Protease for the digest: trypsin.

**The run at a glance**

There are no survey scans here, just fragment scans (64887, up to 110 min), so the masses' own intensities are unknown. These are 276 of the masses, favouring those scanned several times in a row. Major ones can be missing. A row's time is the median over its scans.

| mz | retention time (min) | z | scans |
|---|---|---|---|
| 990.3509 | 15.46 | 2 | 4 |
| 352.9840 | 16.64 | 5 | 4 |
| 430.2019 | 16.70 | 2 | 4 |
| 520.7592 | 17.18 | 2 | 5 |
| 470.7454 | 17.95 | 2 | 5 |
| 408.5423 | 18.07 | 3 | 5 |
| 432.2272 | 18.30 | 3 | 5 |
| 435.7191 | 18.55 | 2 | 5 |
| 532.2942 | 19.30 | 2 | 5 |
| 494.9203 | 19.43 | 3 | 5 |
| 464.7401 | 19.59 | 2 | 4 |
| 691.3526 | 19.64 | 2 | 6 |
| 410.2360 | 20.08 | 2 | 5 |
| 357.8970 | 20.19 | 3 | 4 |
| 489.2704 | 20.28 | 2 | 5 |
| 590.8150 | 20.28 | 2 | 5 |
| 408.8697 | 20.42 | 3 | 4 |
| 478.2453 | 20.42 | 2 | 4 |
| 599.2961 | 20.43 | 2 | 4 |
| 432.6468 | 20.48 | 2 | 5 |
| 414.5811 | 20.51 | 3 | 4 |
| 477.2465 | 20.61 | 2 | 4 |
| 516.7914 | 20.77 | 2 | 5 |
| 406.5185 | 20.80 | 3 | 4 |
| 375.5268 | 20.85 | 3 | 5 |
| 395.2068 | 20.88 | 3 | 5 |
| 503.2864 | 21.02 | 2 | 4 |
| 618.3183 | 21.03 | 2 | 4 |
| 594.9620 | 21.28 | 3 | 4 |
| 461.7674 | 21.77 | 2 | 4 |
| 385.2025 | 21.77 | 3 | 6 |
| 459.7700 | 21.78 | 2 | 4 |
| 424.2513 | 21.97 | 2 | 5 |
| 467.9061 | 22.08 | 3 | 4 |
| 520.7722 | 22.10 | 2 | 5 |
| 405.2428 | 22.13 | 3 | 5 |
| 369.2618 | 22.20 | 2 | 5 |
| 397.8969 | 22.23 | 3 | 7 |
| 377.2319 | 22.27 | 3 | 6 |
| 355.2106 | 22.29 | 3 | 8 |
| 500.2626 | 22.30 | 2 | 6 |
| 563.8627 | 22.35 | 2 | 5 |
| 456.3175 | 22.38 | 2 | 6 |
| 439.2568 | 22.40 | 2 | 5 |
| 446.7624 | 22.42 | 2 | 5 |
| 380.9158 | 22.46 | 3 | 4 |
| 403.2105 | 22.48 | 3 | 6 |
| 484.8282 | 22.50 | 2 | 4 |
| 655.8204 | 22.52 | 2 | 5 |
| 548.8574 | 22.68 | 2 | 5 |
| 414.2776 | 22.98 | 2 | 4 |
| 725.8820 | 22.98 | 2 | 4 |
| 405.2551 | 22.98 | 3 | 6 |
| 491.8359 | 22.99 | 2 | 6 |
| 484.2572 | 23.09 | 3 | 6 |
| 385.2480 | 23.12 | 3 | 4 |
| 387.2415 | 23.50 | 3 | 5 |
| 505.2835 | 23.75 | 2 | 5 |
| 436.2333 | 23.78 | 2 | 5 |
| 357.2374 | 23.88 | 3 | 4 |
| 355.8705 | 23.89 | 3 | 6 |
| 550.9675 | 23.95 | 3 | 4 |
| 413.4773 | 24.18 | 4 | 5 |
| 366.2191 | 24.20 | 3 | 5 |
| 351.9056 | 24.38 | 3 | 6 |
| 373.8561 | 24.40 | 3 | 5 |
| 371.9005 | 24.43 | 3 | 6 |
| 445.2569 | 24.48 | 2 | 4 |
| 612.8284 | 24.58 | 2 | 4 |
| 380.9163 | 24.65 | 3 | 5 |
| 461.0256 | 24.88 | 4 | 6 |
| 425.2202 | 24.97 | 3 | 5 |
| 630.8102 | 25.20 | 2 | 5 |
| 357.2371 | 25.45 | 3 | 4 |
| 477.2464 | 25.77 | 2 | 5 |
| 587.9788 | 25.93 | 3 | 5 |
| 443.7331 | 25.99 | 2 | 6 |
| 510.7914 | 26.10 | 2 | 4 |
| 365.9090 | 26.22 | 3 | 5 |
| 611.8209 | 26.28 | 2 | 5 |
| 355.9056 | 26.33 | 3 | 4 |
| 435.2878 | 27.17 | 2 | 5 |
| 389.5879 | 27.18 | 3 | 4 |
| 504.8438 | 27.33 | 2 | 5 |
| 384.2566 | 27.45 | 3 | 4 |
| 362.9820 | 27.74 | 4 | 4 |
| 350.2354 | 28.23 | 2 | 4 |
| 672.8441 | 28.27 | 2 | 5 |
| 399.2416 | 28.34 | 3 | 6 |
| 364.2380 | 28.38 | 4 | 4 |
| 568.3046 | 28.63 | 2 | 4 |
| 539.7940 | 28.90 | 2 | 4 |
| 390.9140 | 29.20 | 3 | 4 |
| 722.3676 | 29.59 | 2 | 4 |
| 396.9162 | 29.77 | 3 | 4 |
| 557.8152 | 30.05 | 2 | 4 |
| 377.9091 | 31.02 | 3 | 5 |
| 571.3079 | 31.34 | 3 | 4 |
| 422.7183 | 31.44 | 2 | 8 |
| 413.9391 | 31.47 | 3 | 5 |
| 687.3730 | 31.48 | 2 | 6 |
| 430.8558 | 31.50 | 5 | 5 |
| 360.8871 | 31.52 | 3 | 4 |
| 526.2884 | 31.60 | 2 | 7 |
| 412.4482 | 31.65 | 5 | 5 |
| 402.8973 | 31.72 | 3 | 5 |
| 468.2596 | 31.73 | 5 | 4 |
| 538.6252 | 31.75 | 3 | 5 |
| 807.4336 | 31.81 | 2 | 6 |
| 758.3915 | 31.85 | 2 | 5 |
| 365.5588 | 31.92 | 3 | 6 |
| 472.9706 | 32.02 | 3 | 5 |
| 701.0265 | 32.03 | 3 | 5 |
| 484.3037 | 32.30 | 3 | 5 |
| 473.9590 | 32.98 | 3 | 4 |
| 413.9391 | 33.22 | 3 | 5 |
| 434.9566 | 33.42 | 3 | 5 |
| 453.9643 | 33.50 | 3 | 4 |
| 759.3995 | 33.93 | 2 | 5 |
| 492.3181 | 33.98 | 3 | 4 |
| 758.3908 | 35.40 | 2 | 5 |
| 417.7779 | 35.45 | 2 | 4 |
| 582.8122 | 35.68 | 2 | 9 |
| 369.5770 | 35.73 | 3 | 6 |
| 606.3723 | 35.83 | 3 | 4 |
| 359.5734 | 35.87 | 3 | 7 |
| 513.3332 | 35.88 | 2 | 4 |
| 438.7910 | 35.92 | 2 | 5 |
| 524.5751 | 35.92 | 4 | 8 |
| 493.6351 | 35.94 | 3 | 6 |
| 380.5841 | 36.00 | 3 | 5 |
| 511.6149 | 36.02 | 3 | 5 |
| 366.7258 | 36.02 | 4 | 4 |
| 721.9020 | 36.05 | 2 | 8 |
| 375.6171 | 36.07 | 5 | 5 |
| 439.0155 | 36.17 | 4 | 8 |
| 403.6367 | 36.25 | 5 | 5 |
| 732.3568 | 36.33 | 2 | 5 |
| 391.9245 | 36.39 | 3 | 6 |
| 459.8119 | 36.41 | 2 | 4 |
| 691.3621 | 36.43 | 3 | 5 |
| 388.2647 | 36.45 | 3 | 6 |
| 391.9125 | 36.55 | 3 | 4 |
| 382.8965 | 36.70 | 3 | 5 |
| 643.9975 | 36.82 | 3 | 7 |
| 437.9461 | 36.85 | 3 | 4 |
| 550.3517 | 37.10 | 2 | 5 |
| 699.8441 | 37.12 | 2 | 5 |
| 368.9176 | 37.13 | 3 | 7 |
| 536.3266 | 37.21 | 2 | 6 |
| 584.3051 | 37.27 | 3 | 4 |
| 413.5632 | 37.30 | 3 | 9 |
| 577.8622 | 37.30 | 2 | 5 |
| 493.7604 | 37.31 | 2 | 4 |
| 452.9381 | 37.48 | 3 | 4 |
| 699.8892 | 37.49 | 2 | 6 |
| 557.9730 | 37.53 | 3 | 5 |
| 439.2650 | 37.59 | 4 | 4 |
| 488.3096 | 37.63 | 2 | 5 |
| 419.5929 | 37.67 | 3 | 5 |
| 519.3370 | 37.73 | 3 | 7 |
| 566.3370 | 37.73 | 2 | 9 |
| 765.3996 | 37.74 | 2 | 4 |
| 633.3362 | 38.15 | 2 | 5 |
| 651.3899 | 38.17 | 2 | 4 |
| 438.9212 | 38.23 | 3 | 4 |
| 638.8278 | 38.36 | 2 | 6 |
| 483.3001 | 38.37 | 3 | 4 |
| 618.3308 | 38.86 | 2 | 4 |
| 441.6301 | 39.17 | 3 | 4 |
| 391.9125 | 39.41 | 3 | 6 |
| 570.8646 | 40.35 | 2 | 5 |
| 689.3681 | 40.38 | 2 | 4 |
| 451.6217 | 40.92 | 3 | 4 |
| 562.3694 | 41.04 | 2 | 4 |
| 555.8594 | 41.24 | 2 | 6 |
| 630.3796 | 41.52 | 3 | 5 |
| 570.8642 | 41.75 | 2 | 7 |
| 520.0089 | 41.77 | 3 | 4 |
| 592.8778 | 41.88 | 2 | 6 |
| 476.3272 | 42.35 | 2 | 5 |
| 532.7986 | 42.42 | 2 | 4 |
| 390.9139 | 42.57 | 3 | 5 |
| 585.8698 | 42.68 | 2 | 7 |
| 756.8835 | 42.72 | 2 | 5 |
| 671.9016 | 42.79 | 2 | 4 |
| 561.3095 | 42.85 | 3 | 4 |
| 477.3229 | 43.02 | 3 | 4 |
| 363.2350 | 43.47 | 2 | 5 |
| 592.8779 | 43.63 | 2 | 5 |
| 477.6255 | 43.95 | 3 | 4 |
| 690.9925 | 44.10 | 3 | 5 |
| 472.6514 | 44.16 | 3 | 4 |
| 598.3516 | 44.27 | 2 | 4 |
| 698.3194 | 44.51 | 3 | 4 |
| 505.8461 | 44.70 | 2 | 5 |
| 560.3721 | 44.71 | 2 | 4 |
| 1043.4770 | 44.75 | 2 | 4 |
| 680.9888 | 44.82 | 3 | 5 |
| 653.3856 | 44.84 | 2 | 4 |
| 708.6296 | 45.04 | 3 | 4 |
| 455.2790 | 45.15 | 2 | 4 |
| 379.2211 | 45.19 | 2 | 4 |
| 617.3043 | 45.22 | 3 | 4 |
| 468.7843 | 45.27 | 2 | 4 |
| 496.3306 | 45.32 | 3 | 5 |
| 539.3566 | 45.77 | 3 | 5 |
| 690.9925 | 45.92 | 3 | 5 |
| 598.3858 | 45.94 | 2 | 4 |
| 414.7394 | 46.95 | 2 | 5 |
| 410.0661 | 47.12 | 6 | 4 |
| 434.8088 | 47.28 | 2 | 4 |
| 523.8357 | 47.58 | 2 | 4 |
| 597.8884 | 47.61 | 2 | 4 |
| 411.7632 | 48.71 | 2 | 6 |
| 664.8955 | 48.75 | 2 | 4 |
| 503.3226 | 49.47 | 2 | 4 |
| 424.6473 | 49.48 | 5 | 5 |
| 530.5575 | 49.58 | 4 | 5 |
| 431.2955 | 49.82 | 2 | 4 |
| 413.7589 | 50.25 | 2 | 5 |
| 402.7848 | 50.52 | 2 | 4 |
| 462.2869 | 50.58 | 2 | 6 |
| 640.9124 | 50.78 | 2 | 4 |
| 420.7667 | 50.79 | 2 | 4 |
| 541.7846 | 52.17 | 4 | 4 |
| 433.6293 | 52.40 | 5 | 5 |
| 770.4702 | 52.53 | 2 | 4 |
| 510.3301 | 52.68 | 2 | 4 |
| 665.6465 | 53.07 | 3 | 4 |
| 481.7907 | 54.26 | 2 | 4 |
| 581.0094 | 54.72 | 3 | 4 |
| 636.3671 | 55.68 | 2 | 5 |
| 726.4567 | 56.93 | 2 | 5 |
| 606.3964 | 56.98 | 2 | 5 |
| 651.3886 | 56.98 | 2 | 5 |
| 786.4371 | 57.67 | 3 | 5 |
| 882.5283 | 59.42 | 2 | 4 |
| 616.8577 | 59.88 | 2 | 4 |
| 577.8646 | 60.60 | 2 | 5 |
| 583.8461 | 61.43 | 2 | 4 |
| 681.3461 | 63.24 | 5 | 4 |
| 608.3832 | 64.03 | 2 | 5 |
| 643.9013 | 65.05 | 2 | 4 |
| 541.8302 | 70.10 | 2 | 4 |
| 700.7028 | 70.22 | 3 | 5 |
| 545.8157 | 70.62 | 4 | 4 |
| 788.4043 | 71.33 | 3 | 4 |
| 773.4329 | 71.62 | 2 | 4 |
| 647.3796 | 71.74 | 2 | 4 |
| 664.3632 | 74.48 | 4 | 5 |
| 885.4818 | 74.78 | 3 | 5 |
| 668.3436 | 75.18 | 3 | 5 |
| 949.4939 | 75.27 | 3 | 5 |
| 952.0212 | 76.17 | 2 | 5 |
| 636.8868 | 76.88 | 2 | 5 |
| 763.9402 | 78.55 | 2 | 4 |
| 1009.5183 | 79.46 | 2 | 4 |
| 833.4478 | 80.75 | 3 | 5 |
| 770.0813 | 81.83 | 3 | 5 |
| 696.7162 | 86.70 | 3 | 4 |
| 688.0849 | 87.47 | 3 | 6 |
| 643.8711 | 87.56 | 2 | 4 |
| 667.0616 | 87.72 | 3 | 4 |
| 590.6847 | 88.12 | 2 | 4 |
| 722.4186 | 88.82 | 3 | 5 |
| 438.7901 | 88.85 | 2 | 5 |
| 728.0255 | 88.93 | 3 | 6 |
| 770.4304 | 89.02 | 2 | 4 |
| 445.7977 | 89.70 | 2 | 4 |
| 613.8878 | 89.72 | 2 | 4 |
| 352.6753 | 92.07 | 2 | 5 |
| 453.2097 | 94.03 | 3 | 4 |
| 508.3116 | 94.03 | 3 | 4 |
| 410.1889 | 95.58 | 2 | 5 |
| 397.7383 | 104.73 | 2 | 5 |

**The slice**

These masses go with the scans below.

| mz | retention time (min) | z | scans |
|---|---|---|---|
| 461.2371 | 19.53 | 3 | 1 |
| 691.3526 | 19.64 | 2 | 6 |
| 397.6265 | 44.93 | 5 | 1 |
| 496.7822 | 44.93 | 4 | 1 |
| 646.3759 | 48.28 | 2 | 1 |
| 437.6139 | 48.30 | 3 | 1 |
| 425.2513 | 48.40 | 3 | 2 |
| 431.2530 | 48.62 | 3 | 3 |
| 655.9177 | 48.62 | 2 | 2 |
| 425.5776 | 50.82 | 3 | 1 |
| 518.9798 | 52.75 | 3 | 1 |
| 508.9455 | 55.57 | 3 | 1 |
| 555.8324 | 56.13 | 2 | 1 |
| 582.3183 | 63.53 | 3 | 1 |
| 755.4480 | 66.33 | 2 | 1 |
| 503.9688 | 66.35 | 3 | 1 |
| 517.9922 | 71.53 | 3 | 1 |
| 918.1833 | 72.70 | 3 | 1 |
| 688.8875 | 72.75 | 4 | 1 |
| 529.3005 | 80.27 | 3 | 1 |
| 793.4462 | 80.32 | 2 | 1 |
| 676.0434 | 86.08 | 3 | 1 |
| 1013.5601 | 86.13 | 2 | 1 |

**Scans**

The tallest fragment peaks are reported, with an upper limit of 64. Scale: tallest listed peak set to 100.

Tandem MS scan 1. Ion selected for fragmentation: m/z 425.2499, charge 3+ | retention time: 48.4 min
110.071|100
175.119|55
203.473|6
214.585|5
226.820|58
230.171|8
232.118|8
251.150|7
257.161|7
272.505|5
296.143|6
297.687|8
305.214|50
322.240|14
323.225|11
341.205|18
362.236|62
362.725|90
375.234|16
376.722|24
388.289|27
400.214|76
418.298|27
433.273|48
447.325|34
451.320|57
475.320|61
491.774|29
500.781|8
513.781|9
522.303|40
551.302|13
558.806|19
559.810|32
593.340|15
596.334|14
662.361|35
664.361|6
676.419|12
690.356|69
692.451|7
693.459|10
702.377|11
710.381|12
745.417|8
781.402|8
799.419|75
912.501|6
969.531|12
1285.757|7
Candidate sequences: {"(tmtpro)-GLHS(-h2o)AFTVR": 0.90}
Fragment ions: 110.071 imm H | 175.119 y1 | 251.150 internal LH | 257.161 y2-NH3 | 297.687 b3-H2O²⁺ | 305.214 cleaved tag | 341.205 b4²⁺ | 362.236 b1 | 375.234 y3 | 376.722 b5²⁺ | 400.214 y7²⁺ | 447.325 a2 | 475.320 b2 | 491.774 b7-H2O²⁺ | 500.781 b7²⁺ | 522.303 y4 | 593.340 y5 | 662.361 y6 | 781.402 y7-H2O | 799.419 y7 | 912.501 y8

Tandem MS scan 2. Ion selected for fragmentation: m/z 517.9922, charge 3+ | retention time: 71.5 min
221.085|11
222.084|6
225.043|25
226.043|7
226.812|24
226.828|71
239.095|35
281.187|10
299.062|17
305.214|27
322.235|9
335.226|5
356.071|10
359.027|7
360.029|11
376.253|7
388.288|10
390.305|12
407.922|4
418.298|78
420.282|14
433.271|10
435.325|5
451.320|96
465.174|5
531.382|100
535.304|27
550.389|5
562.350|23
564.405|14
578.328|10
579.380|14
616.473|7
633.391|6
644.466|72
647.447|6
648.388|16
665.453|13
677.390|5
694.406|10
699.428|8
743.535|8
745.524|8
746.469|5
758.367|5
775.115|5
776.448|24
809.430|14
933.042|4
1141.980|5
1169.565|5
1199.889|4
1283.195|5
Candidate sequences: {"(tmtpro)-ILIVDDQK(tmtpro)": 0.99}
Fragment ions: 305.214 cleaved tag | 390.305 a1 | 418.298 b1 | 451.320 y1 | 531.382 b2 | 562.350 y2-NH3 | 579.380 y2 | 616.473 a3 | 644.466 b3 | 694.406 y3 | 743.535 b4 | 809.430 y4

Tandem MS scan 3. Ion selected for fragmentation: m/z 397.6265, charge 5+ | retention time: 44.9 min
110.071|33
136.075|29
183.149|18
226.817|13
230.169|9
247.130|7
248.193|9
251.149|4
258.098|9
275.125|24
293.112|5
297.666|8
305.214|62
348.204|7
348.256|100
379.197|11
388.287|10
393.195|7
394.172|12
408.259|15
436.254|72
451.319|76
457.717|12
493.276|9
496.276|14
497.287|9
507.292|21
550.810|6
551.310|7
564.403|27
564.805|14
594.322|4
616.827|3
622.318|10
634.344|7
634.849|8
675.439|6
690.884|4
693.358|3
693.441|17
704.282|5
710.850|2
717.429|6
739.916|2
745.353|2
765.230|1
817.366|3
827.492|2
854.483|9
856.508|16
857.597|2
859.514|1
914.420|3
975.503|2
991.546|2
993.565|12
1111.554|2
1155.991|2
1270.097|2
Candidate sequences: {"(tmtpro)-MAPIHHHYELK(tmtpro)": 0.99}
Fragment ions: 110.071 imm H | 136.075 imm Y | 247.130 internal HH-CO | 251.149 internal IH | 275.125 internal HH | 293.112 internal YE | 305.214 cleaved tag | 348.204 internal PIH | 408.259 a1 | 436.254 b1 | 451.319 y1 | 493.276 y9³⁺ | 496.276 b6²⁺ | 497.287 y5²⁺ | 507.292 b2 | 564.403 y2 | 564.805 b7²⁺ | 622.318 internal PIHHH | 634.344 y7²⁺ | 634.849 y7²⁺ 13C | 675.439 y3-H2O | 690.884 y8²⁺ | 693.441 y3 | 710.850 b9²⁺ | 717.429 b4 | 854.483 b5 | 856.508 y4 | 991.546 b6 | 993.565 y5

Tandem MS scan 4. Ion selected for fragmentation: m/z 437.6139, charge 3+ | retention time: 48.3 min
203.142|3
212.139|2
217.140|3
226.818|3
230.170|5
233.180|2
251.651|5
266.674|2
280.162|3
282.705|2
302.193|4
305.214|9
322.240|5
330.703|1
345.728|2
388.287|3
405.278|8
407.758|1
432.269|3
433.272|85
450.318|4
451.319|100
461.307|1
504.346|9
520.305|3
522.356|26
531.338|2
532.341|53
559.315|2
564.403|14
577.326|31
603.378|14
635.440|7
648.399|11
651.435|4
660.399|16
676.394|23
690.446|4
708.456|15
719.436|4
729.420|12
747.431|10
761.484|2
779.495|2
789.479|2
Candidate sequences: {"(tmtpro)-QVAGSLK(tmtpro)": 0.99}
Fragment ions: 282.705 y2²⁺ | 305.214 cleaved tag | 345.728 y4-H2O²⁺ | 405.278 a1 | 433.272 b1 | 451.319 y1 | 504.346 a2 | 532.341 b2 | 564.403 y2 | 603.378 b3 | 651.435 y3 | 660.399 b4 | 690.446 y4-H2O | 708.456 y4 | 719.436 a5 | 729.420 b5-H2O | 747.431 b5 | 761.484 y5-H2O | 779.495 y5

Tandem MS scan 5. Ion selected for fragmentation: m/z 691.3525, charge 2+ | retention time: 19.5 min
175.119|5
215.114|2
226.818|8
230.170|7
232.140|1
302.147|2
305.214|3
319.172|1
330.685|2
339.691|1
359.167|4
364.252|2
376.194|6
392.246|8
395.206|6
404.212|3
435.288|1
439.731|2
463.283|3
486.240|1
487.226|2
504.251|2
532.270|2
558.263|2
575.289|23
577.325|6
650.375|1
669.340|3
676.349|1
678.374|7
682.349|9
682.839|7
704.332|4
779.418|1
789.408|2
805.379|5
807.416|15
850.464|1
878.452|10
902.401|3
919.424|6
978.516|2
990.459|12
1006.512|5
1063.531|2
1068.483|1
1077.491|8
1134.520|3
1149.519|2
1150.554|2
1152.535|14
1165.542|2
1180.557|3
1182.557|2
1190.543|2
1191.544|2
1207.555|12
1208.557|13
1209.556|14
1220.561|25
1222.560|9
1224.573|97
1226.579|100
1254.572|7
Candidate sequences: {"(tmtpro)-SANTEAQGSGR": 0.99}
Fragment ions: 175.119 y1 | 215.114 y2-NH3 | 232.140 y2 | 302.147 y3-NH3 | 305.214 cleaved tag | 319.172 y3 | 359.167 y4-NH3 | 364.252 a1 | 376.194 y4 | 392.246 b1 | 435.288 a2 | 463.283 b2 | 486.240 y5-H2O | 487.226 y5-NH3 | 504.251 y5 | 558.263 y6-NH3 | 575.289 y6 | 577.325 b3 | 650.375 a4 | 678.374 b4 | 682.349 parent-H2O²⁺ | 682.839 parent-NH3²⁺ | 704.332 y7 | 779.418 a5 | 789.408 b5-H2O | 805.379 y8 | 807.416 b5 | 878.452 b6 | 902.401 y9-NH3 | 919.424 y9 | 978.516 a7 | 990.459 y10 | 1006.512 b7 | 1063.531 b8 | 1150.554 b9

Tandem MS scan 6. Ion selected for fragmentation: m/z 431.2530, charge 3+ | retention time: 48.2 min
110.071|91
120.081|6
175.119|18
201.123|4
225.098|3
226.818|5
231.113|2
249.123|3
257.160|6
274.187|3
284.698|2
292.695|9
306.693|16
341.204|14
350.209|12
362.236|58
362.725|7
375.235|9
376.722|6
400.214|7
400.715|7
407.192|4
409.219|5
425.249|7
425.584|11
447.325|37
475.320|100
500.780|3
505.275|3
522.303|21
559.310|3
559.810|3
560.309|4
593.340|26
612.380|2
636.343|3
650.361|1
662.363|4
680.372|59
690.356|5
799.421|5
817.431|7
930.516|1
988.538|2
Relative to scan 1, the neutral mass is about 18.01 Da heavier. The peaks in common include scan 1's b1, b2, y1, y3, y4 and y5. Moved by the same mass, divided by the ion's charge: that scan's b4²⁺ to 350.209, y6 to 680.372, y7 to 817.431, y7²⁺ to 409.219, y8 to 930.516.
Candidate sequences: {"(tmtpro)-GLHSAFTVR": 0.99}
Fragment ions: 110.071 imm H | 120.081 imm F | 175.119 y1 | 201.123 internal TV | 225.098 internal HS | 231.113 internal FT-H2O | 249.123 internal FT | 257.160 y2-NH3 | 274.187 y2 | 306.693 b3²⁺ | 341.204 b4-H2O²⁺ | 350.209 b4²⁺ | 362.236 b1 | 375.235 y3 | 376.722 b5-H2O²⁺ | 400.214 y7-H2O²⁺ | 407.192 internal SAFT | 409.219 y7²⁺ | 425.249 parent-H2O³⁺ | 447.325 a2 | 475.320 b2 | 500.780 b7-H2O²⁺ | 505.275 y4-NH3 | 522.303 y4 | 593.340 y5 | 612.380 b3 | 662.363 y6-H2O | 680.372 y6 | 799.421 y7-H2O | 817.431 y7 | 930.516 y8

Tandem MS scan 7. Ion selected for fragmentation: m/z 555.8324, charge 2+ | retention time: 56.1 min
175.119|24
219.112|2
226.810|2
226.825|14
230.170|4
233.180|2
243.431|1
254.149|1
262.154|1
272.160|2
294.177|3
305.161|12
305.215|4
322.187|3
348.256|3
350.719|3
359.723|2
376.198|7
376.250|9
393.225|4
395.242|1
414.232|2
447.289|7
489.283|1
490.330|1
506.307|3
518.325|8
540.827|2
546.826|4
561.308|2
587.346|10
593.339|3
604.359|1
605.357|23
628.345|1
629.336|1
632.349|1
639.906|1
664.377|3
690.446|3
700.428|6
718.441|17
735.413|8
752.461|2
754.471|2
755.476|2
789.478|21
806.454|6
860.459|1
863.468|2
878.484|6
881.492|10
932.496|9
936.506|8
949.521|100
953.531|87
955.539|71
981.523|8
Candidate sequences: {"(tmtpro)-AAASLAFR": 0.99}
Fragment ions: 175.119 y1 | 254.149 internal ASL-H2O | 272.160 internal ASL | 305.161 y2-NH3 | 305.215 cleaved tag | 322.187 y2 | 348.256 a1 | 376.198 y3-NH3 | 376.250 b1 | 393.225 y3 | 447.289 b2 | 489.283 y4-NH3 | 490.330 a3 | 506.307 y4 | 518.325 b3 | 546.826 parent-H2O²⁺ | 587.346 b4-H2O | 593.339 y5 | 605.357 b4 | 664.377 y6 | 690.446 a5 | 700.428 b5-H2O | 718.441 b5 | 735.413 y7 | 789.478 b6

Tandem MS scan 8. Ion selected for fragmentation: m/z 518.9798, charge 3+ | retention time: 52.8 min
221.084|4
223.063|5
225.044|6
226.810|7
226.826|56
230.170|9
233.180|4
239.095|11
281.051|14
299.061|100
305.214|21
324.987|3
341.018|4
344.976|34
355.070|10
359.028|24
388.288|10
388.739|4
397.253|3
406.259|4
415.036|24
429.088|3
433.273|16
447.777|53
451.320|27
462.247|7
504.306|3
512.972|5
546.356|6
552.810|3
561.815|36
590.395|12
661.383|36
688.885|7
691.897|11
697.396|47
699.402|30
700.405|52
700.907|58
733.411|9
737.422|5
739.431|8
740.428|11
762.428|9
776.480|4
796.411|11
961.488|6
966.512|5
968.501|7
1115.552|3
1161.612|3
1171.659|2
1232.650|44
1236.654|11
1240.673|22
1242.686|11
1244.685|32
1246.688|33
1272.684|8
Candidate sequences: {"(tmtpro)-QLDTWRK(tmtpro)": 0.98}
Fragment ions: 305.214 cleaved tag | 388.739 y3-NH3²⁺ | 397.253 y3²⁺ | 433.273 b1 | 447.777 y4²⁺ | 451.320 y1 | 512.972 parent-H2O³⁺ | 546.356 b2 | 552.810 b6²⁺ | 590.395 y2-NH3 | 661.383 b3 | 762.428 b4 | 776.480 y3-NH3

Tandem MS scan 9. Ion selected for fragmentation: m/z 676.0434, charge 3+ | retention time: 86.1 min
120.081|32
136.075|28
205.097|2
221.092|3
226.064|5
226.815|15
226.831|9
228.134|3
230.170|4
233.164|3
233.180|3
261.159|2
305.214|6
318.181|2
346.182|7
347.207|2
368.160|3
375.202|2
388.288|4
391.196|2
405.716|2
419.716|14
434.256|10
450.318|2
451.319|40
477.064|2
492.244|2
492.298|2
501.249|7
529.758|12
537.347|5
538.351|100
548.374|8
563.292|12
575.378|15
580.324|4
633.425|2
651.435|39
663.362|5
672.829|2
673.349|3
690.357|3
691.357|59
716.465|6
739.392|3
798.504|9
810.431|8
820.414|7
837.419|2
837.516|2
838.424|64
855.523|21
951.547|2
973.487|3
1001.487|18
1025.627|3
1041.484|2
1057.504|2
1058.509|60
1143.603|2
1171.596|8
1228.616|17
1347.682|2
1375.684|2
Candidate sequences: {"(tmtpro)-EEQFYGLGFLSK(tmtpro)": 0.99}
Fragment ions: 120.081 imm F | 136.075 imm Y | 205.097 internal GF | 221.092 internal YG | 228.134 internal GLG | 233.164 internal FL-CO | 261.159 internal FL | 305.214 cleaved tag | 318.181 internal LGF | 368.160 internal FYG | 375.202 internal GLGF | 391.196 internal YGLG | 434.256 b1 | 451.319 y1 | 538.351 y2 | 563.292 b2 | 633.425 y3-H2O | 651.435 y3 | 663.362 a3 | 673.349 b3-H2O | 691.357 b3 | 798.504 y4 | 810.431 a4 | 820.414 b4-H2O | 837.516 y5-H2O | 838.424 b4 | 855.523 y5 | 973.487 a5 | 1001.487 b5 | 1025.627 y7 | 1041.484 b6-NH3 | 1058.509 b6 | 1143.603 a7 | 1171.596 b7 | 1228.616 b8 | 1347.682 a9 | 1375.684 b9

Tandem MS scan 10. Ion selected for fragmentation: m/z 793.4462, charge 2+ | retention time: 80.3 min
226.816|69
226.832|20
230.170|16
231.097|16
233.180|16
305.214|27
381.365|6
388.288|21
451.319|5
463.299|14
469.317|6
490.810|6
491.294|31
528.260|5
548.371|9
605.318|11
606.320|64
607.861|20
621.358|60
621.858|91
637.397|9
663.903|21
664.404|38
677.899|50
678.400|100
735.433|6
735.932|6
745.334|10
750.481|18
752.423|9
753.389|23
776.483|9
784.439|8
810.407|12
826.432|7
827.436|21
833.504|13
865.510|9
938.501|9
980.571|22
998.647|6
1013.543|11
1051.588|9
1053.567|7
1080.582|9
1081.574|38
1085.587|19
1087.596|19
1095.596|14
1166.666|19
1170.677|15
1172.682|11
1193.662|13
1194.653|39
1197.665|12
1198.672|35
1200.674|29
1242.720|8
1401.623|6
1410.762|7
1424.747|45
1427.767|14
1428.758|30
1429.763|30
Candidate sequences: {"(tmtpro)-WDFGK(tmtpro)IPD": 0.99}
Fragment ions: 231.097 y2 | 305.214 cleaved tag | 463.299 a1 | 491.294 b1 | 606.320 b2 | 621.858 b5²⁺ | 637.397 internal FGK(tmtpro) | 678.400 b6²⁺ | 750.481 internal FGK(tmtpro)I | 752.423 internal DFGK(tmtpro) | 753.389 b3 | 776.483 y4 | 784.439 parent-H2O²⁺ | 810.407 b4 | 833.504 y5 | 980.571 y6 | 1095.596 y7 | 1242.720 b5

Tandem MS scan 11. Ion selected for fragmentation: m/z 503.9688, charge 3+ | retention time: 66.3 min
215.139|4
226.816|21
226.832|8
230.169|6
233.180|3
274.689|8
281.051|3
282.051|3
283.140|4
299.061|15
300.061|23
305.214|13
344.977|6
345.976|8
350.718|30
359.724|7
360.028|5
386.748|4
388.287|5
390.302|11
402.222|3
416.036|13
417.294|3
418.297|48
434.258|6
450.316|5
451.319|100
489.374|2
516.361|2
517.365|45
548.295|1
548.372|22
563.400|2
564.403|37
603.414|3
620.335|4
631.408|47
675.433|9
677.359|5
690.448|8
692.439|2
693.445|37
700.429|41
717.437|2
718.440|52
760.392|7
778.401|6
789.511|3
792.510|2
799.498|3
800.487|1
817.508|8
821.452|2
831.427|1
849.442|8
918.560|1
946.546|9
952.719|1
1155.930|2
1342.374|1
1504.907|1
Candidate sequences: {"(tmtpro)-EWGTALPK(tmtpro)": 0.99}
Fragment ions: 274.689 y2²⁺ | 305.214 cleaved tag | 434.258 b1 | 451.319 y1 | 548.372 y2 | 620.335 b2 | 677.359 b3 | 760.392 b4-H2O | 778.401 b4 | 821.452 a5 | 831.427 b5-H2O | 849.442 b5
Further peaks fit a co-eluting peptide: (tmtpro)-IVNSVEIK(tmtpro), 3+, precursor 503.99. Ions: 517.365 b2 | 564.403 y2 | 631.408 b3 | 693.445 y3 | 718.440 b4 | 792.510 y4 | 817.508 b5 | 946.546 b6

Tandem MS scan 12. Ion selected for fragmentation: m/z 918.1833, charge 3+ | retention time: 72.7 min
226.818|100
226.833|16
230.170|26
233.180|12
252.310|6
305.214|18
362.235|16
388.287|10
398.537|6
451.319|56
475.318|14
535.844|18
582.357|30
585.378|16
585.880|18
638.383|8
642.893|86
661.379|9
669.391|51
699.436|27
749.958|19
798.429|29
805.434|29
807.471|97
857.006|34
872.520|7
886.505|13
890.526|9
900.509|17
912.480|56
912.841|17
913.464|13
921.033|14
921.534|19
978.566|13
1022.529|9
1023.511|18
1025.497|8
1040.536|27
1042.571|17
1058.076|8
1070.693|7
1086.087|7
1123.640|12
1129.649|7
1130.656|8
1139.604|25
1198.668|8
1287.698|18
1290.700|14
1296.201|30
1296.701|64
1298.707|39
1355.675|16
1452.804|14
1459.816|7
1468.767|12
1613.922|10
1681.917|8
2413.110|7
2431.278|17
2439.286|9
Candidate sequences: {"(tmtpro)-GLYK(tmtpro)VDLTDVQNESMK(tmtpro)": 0.99}
Fragment ions: 305.214 cleaved tag | 362.235 b1 | 451.319 y1 | 475.318 b2 | 535.844 b4²⁺ | 582.357 y2 | 585.378 b5²⁺ | 585.880 b5²⁺ 13C | 638.383 b3 | 642.893 b6²⁺ | 669.391 y3 | 699.436 b7²⁺ | 749.958 b8²⁺ | 798.429 y4 | 807.471 b9²⁺ | 857.006 b10²⁺ | 912.480 y5 | 921.033 b11²⁺ | 921.534 b11²⁺ 13C | 1022.529 y6-H2O | 1023.511 y6-NH3 | 1040.536 y6 | 1042.571 b13²⁺ | 1058.076 y13²⁺ | 1070.693 b4 | 1086.087 b14²⁺ | 1139.604 y7 | 1355.675 y9 | 1468.767 y10 | 1613.922 b9

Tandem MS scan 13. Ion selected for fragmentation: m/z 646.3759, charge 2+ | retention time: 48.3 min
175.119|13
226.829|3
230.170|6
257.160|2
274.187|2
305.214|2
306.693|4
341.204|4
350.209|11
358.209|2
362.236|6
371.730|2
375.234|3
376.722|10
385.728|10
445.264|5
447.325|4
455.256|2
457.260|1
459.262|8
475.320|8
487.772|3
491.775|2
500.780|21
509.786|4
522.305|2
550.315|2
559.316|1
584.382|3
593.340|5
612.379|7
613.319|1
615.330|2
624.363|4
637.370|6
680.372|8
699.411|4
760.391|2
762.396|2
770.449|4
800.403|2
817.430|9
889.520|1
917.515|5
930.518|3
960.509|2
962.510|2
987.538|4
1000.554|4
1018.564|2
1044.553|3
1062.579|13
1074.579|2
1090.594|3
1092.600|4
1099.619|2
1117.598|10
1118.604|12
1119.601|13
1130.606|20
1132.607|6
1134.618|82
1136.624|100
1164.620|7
The same neutral mass as scan 6, at another charge and at about the same time. The peaks in common include that scan's y1, y2, y3, y4, y5, y6, y7 and y8.
Candidate sequences: {"(tmtpro)-GLHSAFTVR": 0.99}
Fragment ions: 175.119 y1 | 257.160 y2-NH3 | 274.187 y2 | 305.214 cleaved tag | 341.204 b4-H2O²⁺ | 350.209 b4²⁺ | 358.209 y3-NH3 | 362.236 b1 | 375.234 y3 | 376.722 b5-H2O²⁺ | 385.728 b5²⁺ | 447.325 a2 | 459.262 b6²⁺ | 475.320 b2 | 500.780 b7-H2O²⁺ | 509.786 b7²⁺ | 522.305 y4 | 550.315 b8-H2O²⁺ | 559.316 b8²⁺ | 584.382 a3 | 593.340 y5 | 612.379 b3 | 637.370 parent-H2O²⁺ | 680.372 y6 | 699.411 b4 | 770.449 b5 | 800.403 y7-NH3 | 817.430 y7 | 889.520 a6 | 917.515 b6 | 930.518 y8 | 1000.554 b7-H2O | 1018.564 b7 | 1099.619 b8-H2O

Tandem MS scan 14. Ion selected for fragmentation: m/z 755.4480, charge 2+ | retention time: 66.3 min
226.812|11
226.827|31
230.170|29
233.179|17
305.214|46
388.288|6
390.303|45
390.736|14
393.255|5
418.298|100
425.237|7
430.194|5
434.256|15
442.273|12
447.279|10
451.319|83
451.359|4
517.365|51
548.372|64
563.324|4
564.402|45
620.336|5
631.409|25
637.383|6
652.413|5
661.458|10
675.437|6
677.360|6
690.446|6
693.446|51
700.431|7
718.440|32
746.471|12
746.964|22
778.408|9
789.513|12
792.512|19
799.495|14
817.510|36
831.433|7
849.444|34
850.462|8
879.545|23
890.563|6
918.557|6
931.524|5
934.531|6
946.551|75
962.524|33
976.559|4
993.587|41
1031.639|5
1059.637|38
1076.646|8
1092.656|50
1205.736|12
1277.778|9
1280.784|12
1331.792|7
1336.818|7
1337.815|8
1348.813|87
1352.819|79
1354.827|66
Same neutral mass as scan 11, in a different charge state and at about the same time. Recurring here: that scan's b1, b2, b3, b4, b5, y1 and y2.
Candidate sequences: {"(tmtpro)-EWGTALPK(tmtpro)": 0.99}
Fragment ions: 305.214 cleaved tag | 434.256 b1 | 451.319 y1 | 548.372 y2 | 620.336 b2 | 661.458 y3 | 677.360 b3 | 778.408 b4 | 831.433 b5-H2O | 849.444 b5 | 890.563 y6 | 934.531 a6 | 962.524 b6 | 1076.646 y7
Further peaks fit a co-eluting peptide: (tmtpro)-IVNSVEIK(tmtpro), 2+, precursor 755.48. Ions: 517.365 b2 | 564.402 y2 | 631.409 b3 | 693.446 y3 | 718.440 b4 | 792.512 y4 | 817.510 b5 | 879.545 y5 | 946.551 b6 | 993.587 y6 | 1059.637 b7 | 1092.656 y7

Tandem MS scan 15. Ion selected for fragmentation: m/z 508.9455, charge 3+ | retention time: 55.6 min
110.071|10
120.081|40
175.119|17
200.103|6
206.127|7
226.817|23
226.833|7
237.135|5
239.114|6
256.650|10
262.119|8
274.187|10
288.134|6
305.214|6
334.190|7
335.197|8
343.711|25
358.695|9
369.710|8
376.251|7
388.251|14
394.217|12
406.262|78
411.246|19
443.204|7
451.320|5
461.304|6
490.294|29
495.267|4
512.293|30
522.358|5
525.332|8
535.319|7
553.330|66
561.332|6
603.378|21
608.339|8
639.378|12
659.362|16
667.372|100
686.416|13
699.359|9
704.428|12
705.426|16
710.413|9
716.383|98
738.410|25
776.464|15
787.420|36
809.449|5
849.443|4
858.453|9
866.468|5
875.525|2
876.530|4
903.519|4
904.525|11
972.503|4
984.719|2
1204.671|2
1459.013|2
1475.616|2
Candidate sequences: {"(tmtpro)-TFNAAGFTHVR": 0.99}
Fragment ions: 110.071 imm H | 120.081 imm F | 175.119 y1 | 200.103 internal AAG | 206.127 y3²⁺ | 237.135 internal HV | 239.114 internal TH | 256.650 y4²⁺ | 262.119 internal FN | 274.187 y2 | 305.214 cleaved tag | 358.695 y6²⁺ | 394.217 y7²⁺ | 406.262 b1 | 411.246 y3 | 443.204 internal GFTH | 495.267 y4-NH3 | 512.293 y4 | 525.332 a2 | 535.319 b2-H2O | 553.330 b2 | 639.378 a3 | 659.362 y5 | 667.372 b3 | 699.359 y6-NH3 | 710.413 a4 | 716.383 y6 | 738.410 b4 | 787.420 y7 | 809.449 b5 | 849.443 b6-NH3 | 858.453 y8 | 866.468 b6 | 972.503 y9

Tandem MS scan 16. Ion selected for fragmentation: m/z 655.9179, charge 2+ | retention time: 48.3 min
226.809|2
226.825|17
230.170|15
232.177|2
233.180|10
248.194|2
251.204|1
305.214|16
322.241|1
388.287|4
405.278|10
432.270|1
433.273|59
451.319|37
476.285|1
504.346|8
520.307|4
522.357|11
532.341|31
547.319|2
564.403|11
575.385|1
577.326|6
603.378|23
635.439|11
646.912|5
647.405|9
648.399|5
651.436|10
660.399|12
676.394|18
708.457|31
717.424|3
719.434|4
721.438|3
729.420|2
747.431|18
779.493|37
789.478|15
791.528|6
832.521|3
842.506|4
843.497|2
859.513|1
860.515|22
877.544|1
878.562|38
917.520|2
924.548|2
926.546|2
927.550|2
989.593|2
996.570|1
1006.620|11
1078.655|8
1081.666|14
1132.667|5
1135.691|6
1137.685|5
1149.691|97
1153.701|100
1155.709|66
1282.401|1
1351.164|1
The same neutral mass as scan 4, at another charge and at about the same time. Shared peaks include scan 4's b3, b4, b5, y1, y2, y3, y4 and y5.
Candidate sequences: {"(tmtpro)-QVAGSLK(tmtpro)": 0.99}
Fragment ions: 305.214 cleaved tag | 405.278 a1 | 433.273 b1 | 451.319 y1 | 504.346 a2 | 532.341 b2 | 564.403 y2 | 575.385 a3 | 603.378 b3 | 646.912 parent-H2O²⁺ | 647.405 parent-NH3²⁺ | 651.436 y3 | 660.399 b4 | 708.457 y4 | 719.434 a5 | 729.420 b5-H2O | 747.431 b5 | 779.493 y5 | 832.521 a6 | 842.506 b6-H2O | 843.497 b6-NH3 | 860.515 b6 | 878.562 y6

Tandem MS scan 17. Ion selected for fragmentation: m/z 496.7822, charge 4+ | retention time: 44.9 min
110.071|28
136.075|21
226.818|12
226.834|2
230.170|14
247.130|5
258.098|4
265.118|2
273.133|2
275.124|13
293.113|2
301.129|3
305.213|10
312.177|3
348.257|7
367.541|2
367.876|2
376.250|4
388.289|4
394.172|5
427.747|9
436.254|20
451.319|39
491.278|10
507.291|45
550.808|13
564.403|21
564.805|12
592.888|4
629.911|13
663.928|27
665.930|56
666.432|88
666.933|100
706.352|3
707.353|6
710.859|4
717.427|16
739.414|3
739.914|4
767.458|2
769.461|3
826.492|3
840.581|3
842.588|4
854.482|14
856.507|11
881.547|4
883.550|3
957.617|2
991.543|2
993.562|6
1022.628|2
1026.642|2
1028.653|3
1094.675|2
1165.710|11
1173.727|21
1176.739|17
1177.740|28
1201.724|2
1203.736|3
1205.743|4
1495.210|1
The same neutral mass as scan 3, at another charge and at about the same time. Shared peaks include scan 3's b5, b6, b7²⁺, b9²⁺, y1, y2, y4 and y5.
Candidate sequences: {"(tmtpro)-MAPIHHHYELK(tmtpro)": 0.99}
Fragment ions: 110.071 imm H | 136.075 imm Y | 305.213 cleaved tag | 427.747 b5²⁺ | 436.254 b1 | 451.319 y1 | 507.291 b2 | 564.403 y2 | 564.805 b7²⁺ | 710.859 b9²⁺ | 717.427 b4 | 739.414 y9²⁺ | 739.914 y9²⁺ 13C | 826.492 a5 | 854.482 b5 | 856.507 y4 | 991.543 b6 | 993.562 y5

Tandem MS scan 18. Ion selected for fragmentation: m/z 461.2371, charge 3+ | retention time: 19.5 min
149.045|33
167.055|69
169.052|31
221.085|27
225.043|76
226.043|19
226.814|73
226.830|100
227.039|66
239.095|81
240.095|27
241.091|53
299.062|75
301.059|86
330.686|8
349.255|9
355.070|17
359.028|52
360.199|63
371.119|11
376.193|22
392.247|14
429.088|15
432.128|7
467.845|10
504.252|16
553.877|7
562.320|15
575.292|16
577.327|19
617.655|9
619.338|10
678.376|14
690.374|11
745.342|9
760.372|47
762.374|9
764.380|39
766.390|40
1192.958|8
The same neutral mass as scan 5, in a different charge state and at about the same time. Shared peaks include that scan's b1, b3, b4, y4, y5 and y6.
Candidate sequences: {"(tmtpro)-SANTEAQGSGR": 0.90}
Fragment ions: 376.193 y4 | 392.247 b1 | 504.252 y5 | 575.292 y6 | 577.327 b3 | 678.376 b4

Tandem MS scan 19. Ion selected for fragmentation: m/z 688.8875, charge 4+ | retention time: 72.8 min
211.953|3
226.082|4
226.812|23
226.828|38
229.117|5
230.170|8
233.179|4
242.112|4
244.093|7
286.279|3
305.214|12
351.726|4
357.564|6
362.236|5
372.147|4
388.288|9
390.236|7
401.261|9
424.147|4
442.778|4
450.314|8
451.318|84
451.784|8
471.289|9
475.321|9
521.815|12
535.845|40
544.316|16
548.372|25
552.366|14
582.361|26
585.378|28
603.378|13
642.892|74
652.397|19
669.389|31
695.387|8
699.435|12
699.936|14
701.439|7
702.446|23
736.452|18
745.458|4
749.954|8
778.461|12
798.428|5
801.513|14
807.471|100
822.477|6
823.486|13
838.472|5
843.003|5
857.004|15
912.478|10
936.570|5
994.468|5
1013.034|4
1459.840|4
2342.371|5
Same neutral mass as scan 12, in a different charge state and at about the same time. The peaks in common include scan 12's b8²⁺, b9²⁺, b10²⁺, y1, y2, y3, y4 and y5.
Candidate sequences: {"(tmtpro)-GLYK(tmtpro)VDLTDVQNESMK(tmtpro)": 0.99}
Fragment ions: 226.082 internal NE-H2O | 229.117 internal DL | 244.093 internal NE | 305.214 cleaved tag | 362.236 b1 | 372.147 internal QNE | 451.318 y1 | 475.321 b2 | 535.845 b4²⁺ | 582.361 y2 | 585.378 b5²⁺ | 642.892 b6²⁺ | 669.389 y3 | 699.435 b7²⁺ | 699.936 b7²⁺ 13C | 749.954 b8²⁺ | 798.428 y4 | 807.471 b9²⁺ | 857.004 b10²⁺ | 912.478 y5
Further peaks fit a co-eluting peptide: (tmtpro)-GAGLVVTGTALSGEVK(tmtpro), 3+, precursor 689.75. Ions: 603.378 b4 | 702.446 b5 | 736.452 y4 | 801.513 b6 | 823.486 y5 | 936.570 y6

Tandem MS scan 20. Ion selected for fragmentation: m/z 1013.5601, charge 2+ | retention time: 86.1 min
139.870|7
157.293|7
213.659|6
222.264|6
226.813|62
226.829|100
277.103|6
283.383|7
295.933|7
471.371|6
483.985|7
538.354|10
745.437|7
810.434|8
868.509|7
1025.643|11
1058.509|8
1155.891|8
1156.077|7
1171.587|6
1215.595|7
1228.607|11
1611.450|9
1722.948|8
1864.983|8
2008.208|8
The same neutral mass as scan 9, in a different charge state and at about the same time. Shared peaks include scan 9's b6, b7, b8, y2 and y7.
Candidate sequences: {"(tmtpro)-EEQFYGLGFLSK(tmtpro)": 0.90}
Fragment ions: 538.354 y2 | 1025.643 y7 | 1058.509 b6 | 1171.587 b7 | 1228.607 b8

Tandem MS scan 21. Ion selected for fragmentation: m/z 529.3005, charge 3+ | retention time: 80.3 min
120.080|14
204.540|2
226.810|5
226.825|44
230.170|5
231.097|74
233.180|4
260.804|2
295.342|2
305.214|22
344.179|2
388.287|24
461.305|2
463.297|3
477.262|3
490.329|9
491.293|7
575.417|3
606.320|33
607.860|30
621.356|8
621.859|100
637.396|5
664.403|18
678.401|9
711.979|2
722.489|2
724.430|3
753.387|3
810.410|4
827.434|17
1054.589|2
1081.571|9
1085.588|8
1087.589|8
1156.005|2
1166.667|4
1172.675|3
The same neutral mass as scan 10, in a different charge state and at about the same time. The peaks in common include that scan's b1, b2, b3, b4, b5²⁺, b6²⁺ and y2.
Candidate sequences: {"(tmtpro)-WDFGK(tmtpro)IPD": 0.99}
Fragment ions: 120.080 imm F | 231.097 y2 | 305.214 cleaved tag | 344.179 y3 | 463.297 a1 | 490.329 internal GK(tmtpro) | 491.293 b1 | 606.320 b2 | 621.859 b5²⁺ | 637.396 internal FGK(tmtpro) | 678.401 b6²⁺ | 753.387 b3 | 810.410 b4

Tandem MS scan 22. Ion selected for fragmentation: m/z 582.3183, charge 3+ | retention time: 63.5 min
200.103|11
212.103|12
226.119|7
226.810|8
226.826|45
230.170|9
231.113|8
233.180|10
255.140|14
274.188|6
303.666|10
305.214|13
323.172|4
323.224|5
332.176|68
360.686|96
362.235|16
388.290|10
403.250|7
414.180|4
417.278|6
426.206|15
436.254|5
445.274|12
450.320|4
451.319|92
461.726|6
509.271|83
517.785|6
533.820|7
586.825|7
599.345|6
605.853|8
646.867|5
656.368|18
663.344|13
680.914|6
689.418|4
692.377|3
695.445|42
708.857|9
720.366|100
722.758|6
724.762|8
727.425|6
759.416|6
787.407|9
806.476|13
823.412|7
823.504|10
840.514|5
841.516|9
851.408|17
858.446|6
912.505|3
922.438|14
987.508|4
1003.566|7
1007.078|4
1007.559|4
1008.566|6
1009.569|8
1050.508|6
Candidate sequences: {"(tmtpro)-GM(ox)PGGMAQLMK(tmtpro)": 0.99}
Fragment ions: 200.103 internal AQ | 212.103 internal PGG | 305.214 cleaved tag | 362.235 b1 | 414.180 internal PGGMA | 445.274 b2-CH4SO | 451.319 y1 | 509.271 b2 | 599.345 b4-CH4SO | 656.368 b5-CH4SO | 663.344 b4 | 695.445 y3 | 720.366 b5 | 787.407 b6-CH4SO | 806.476 y4-NH3 | 823.412 a6 | 823.504 y4 | 851.408 b6 | 858.446 b7-CH4SO | 922.438 b7 | 1050.508 b8

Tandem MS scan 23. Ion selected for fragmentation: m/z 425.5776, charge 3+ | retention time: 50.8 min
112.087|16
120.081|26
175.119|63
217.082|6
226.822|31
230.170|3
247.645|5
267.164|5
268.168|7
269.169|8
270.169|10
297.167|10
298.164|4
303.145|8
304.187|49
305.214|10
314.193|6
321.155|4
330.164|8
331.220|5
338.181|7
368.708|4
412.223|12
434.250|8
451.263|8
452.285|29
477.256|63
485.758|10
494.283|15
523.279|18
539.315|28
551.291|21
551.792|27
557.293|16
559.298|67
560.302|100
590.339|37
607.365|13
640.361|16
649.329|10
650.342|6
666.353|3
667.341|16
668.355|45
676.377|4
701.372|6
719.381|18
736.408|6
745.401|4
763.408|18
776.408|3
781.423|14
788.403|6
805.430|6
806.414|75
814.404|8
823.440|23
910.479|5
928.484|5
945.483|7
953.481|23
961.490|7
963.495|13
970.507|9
Candidate sequences: {"(tmtpro)-FSEIYRR": 0.99}
Fragment ions: 112.087 imm R-NH3 | 120.081 imm F | 175.119 y1 | 217.082 internal SE | 247.645 y3²⁺ | 304.187 y4²⁺ | 305.214 cleaved tag | 314.193 y2-NH3 | 330.164 internal SEI | 331.220 y2 | 368.708 y5²⁺ | 412.223 y6²⁺ | 452.285 b1 | 477.256 y3-NH3 | 494.283 y3 | 539.315 b2 | 590.339 y4-NH3 | 607.365 y4 | 640.361 a3 | 650.342 b3-H2O | 668.355 b3 | 719.381 y5-NH3 | 736.408 y5 | 805.430 y6-H2O | 806.414 y6-NH3 | 823.440 y6

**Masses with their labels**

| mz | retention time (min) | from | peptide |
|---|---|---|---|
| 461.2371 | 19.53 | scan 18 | (tmtpro)-SANTEAQGSGR |
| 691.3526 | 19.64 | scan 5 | (tmtpro)-SANTEAQGSGR |
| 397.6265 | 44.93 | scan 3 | (tmtpro)-MAPIHHHYELK(tmtpro) |
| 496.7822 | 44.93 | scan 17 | (tmtpro)-MAPIHHHYELK(tmtpro) |
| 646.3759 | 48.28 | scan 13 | (tmtpro)-GLHSAFTVR |
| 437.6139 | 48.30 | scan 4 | (tmtpro)-QVAGSLK(tmtpro) |
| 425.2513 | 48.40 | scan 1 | (tmtpro)-GLHS(-h2o)AFTVR |
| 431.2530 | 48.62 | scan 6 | (tmtpro)-GLHSAFTVR |
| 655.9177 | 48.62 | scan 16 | (tmtpro)-QVAGSLK(tmtpro) |
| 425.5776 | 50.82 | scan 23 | (tmtpro)-FSEIYRR |
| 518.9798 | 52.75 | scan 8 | (tmtpro)-QLDTWRK(tmtpro) |
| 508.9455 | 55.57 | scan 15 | (tmtpro)-TFNAAGFTHVR |
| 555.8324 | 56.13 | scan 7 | (tmtpro)-AAASLAFR |
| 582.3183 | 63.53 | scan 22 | (tmtpro)-GM(ox)PGGMAQLMK(tmtpro) |
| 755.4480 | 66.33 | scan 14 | (tmtpro)-EWGTALPK(tmtpro) |
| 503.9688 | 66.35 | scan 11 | (tmtpro)-EWGTALPK(tmtpro) |
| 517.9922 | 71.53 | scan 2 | (tmtpro)-ILIVDDQK(tmtpro) |
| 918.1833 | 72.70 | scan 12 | (tmtpro)-GLYK(tmtpro)VDLTDVQNESMK(tmtpro) |
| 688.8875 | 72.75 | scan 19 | (tmtpro)-GLYK(tmtpro)VDLTDVQNESMK(tmtpro) |
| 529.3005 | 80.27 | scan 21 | (tmtpro)-WDFGK(tmtpro)IPD |
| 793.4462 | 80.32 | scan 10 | (tmtpro)-WDFGK(tmtpro)IPD |
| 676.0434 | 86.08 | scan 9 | (tmtpro)-EEQFYGLGFLSK(tmtpro) |
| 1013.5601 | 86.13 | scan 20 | (tmtpro)-EEQFYGLGFLSK(tmtpro) |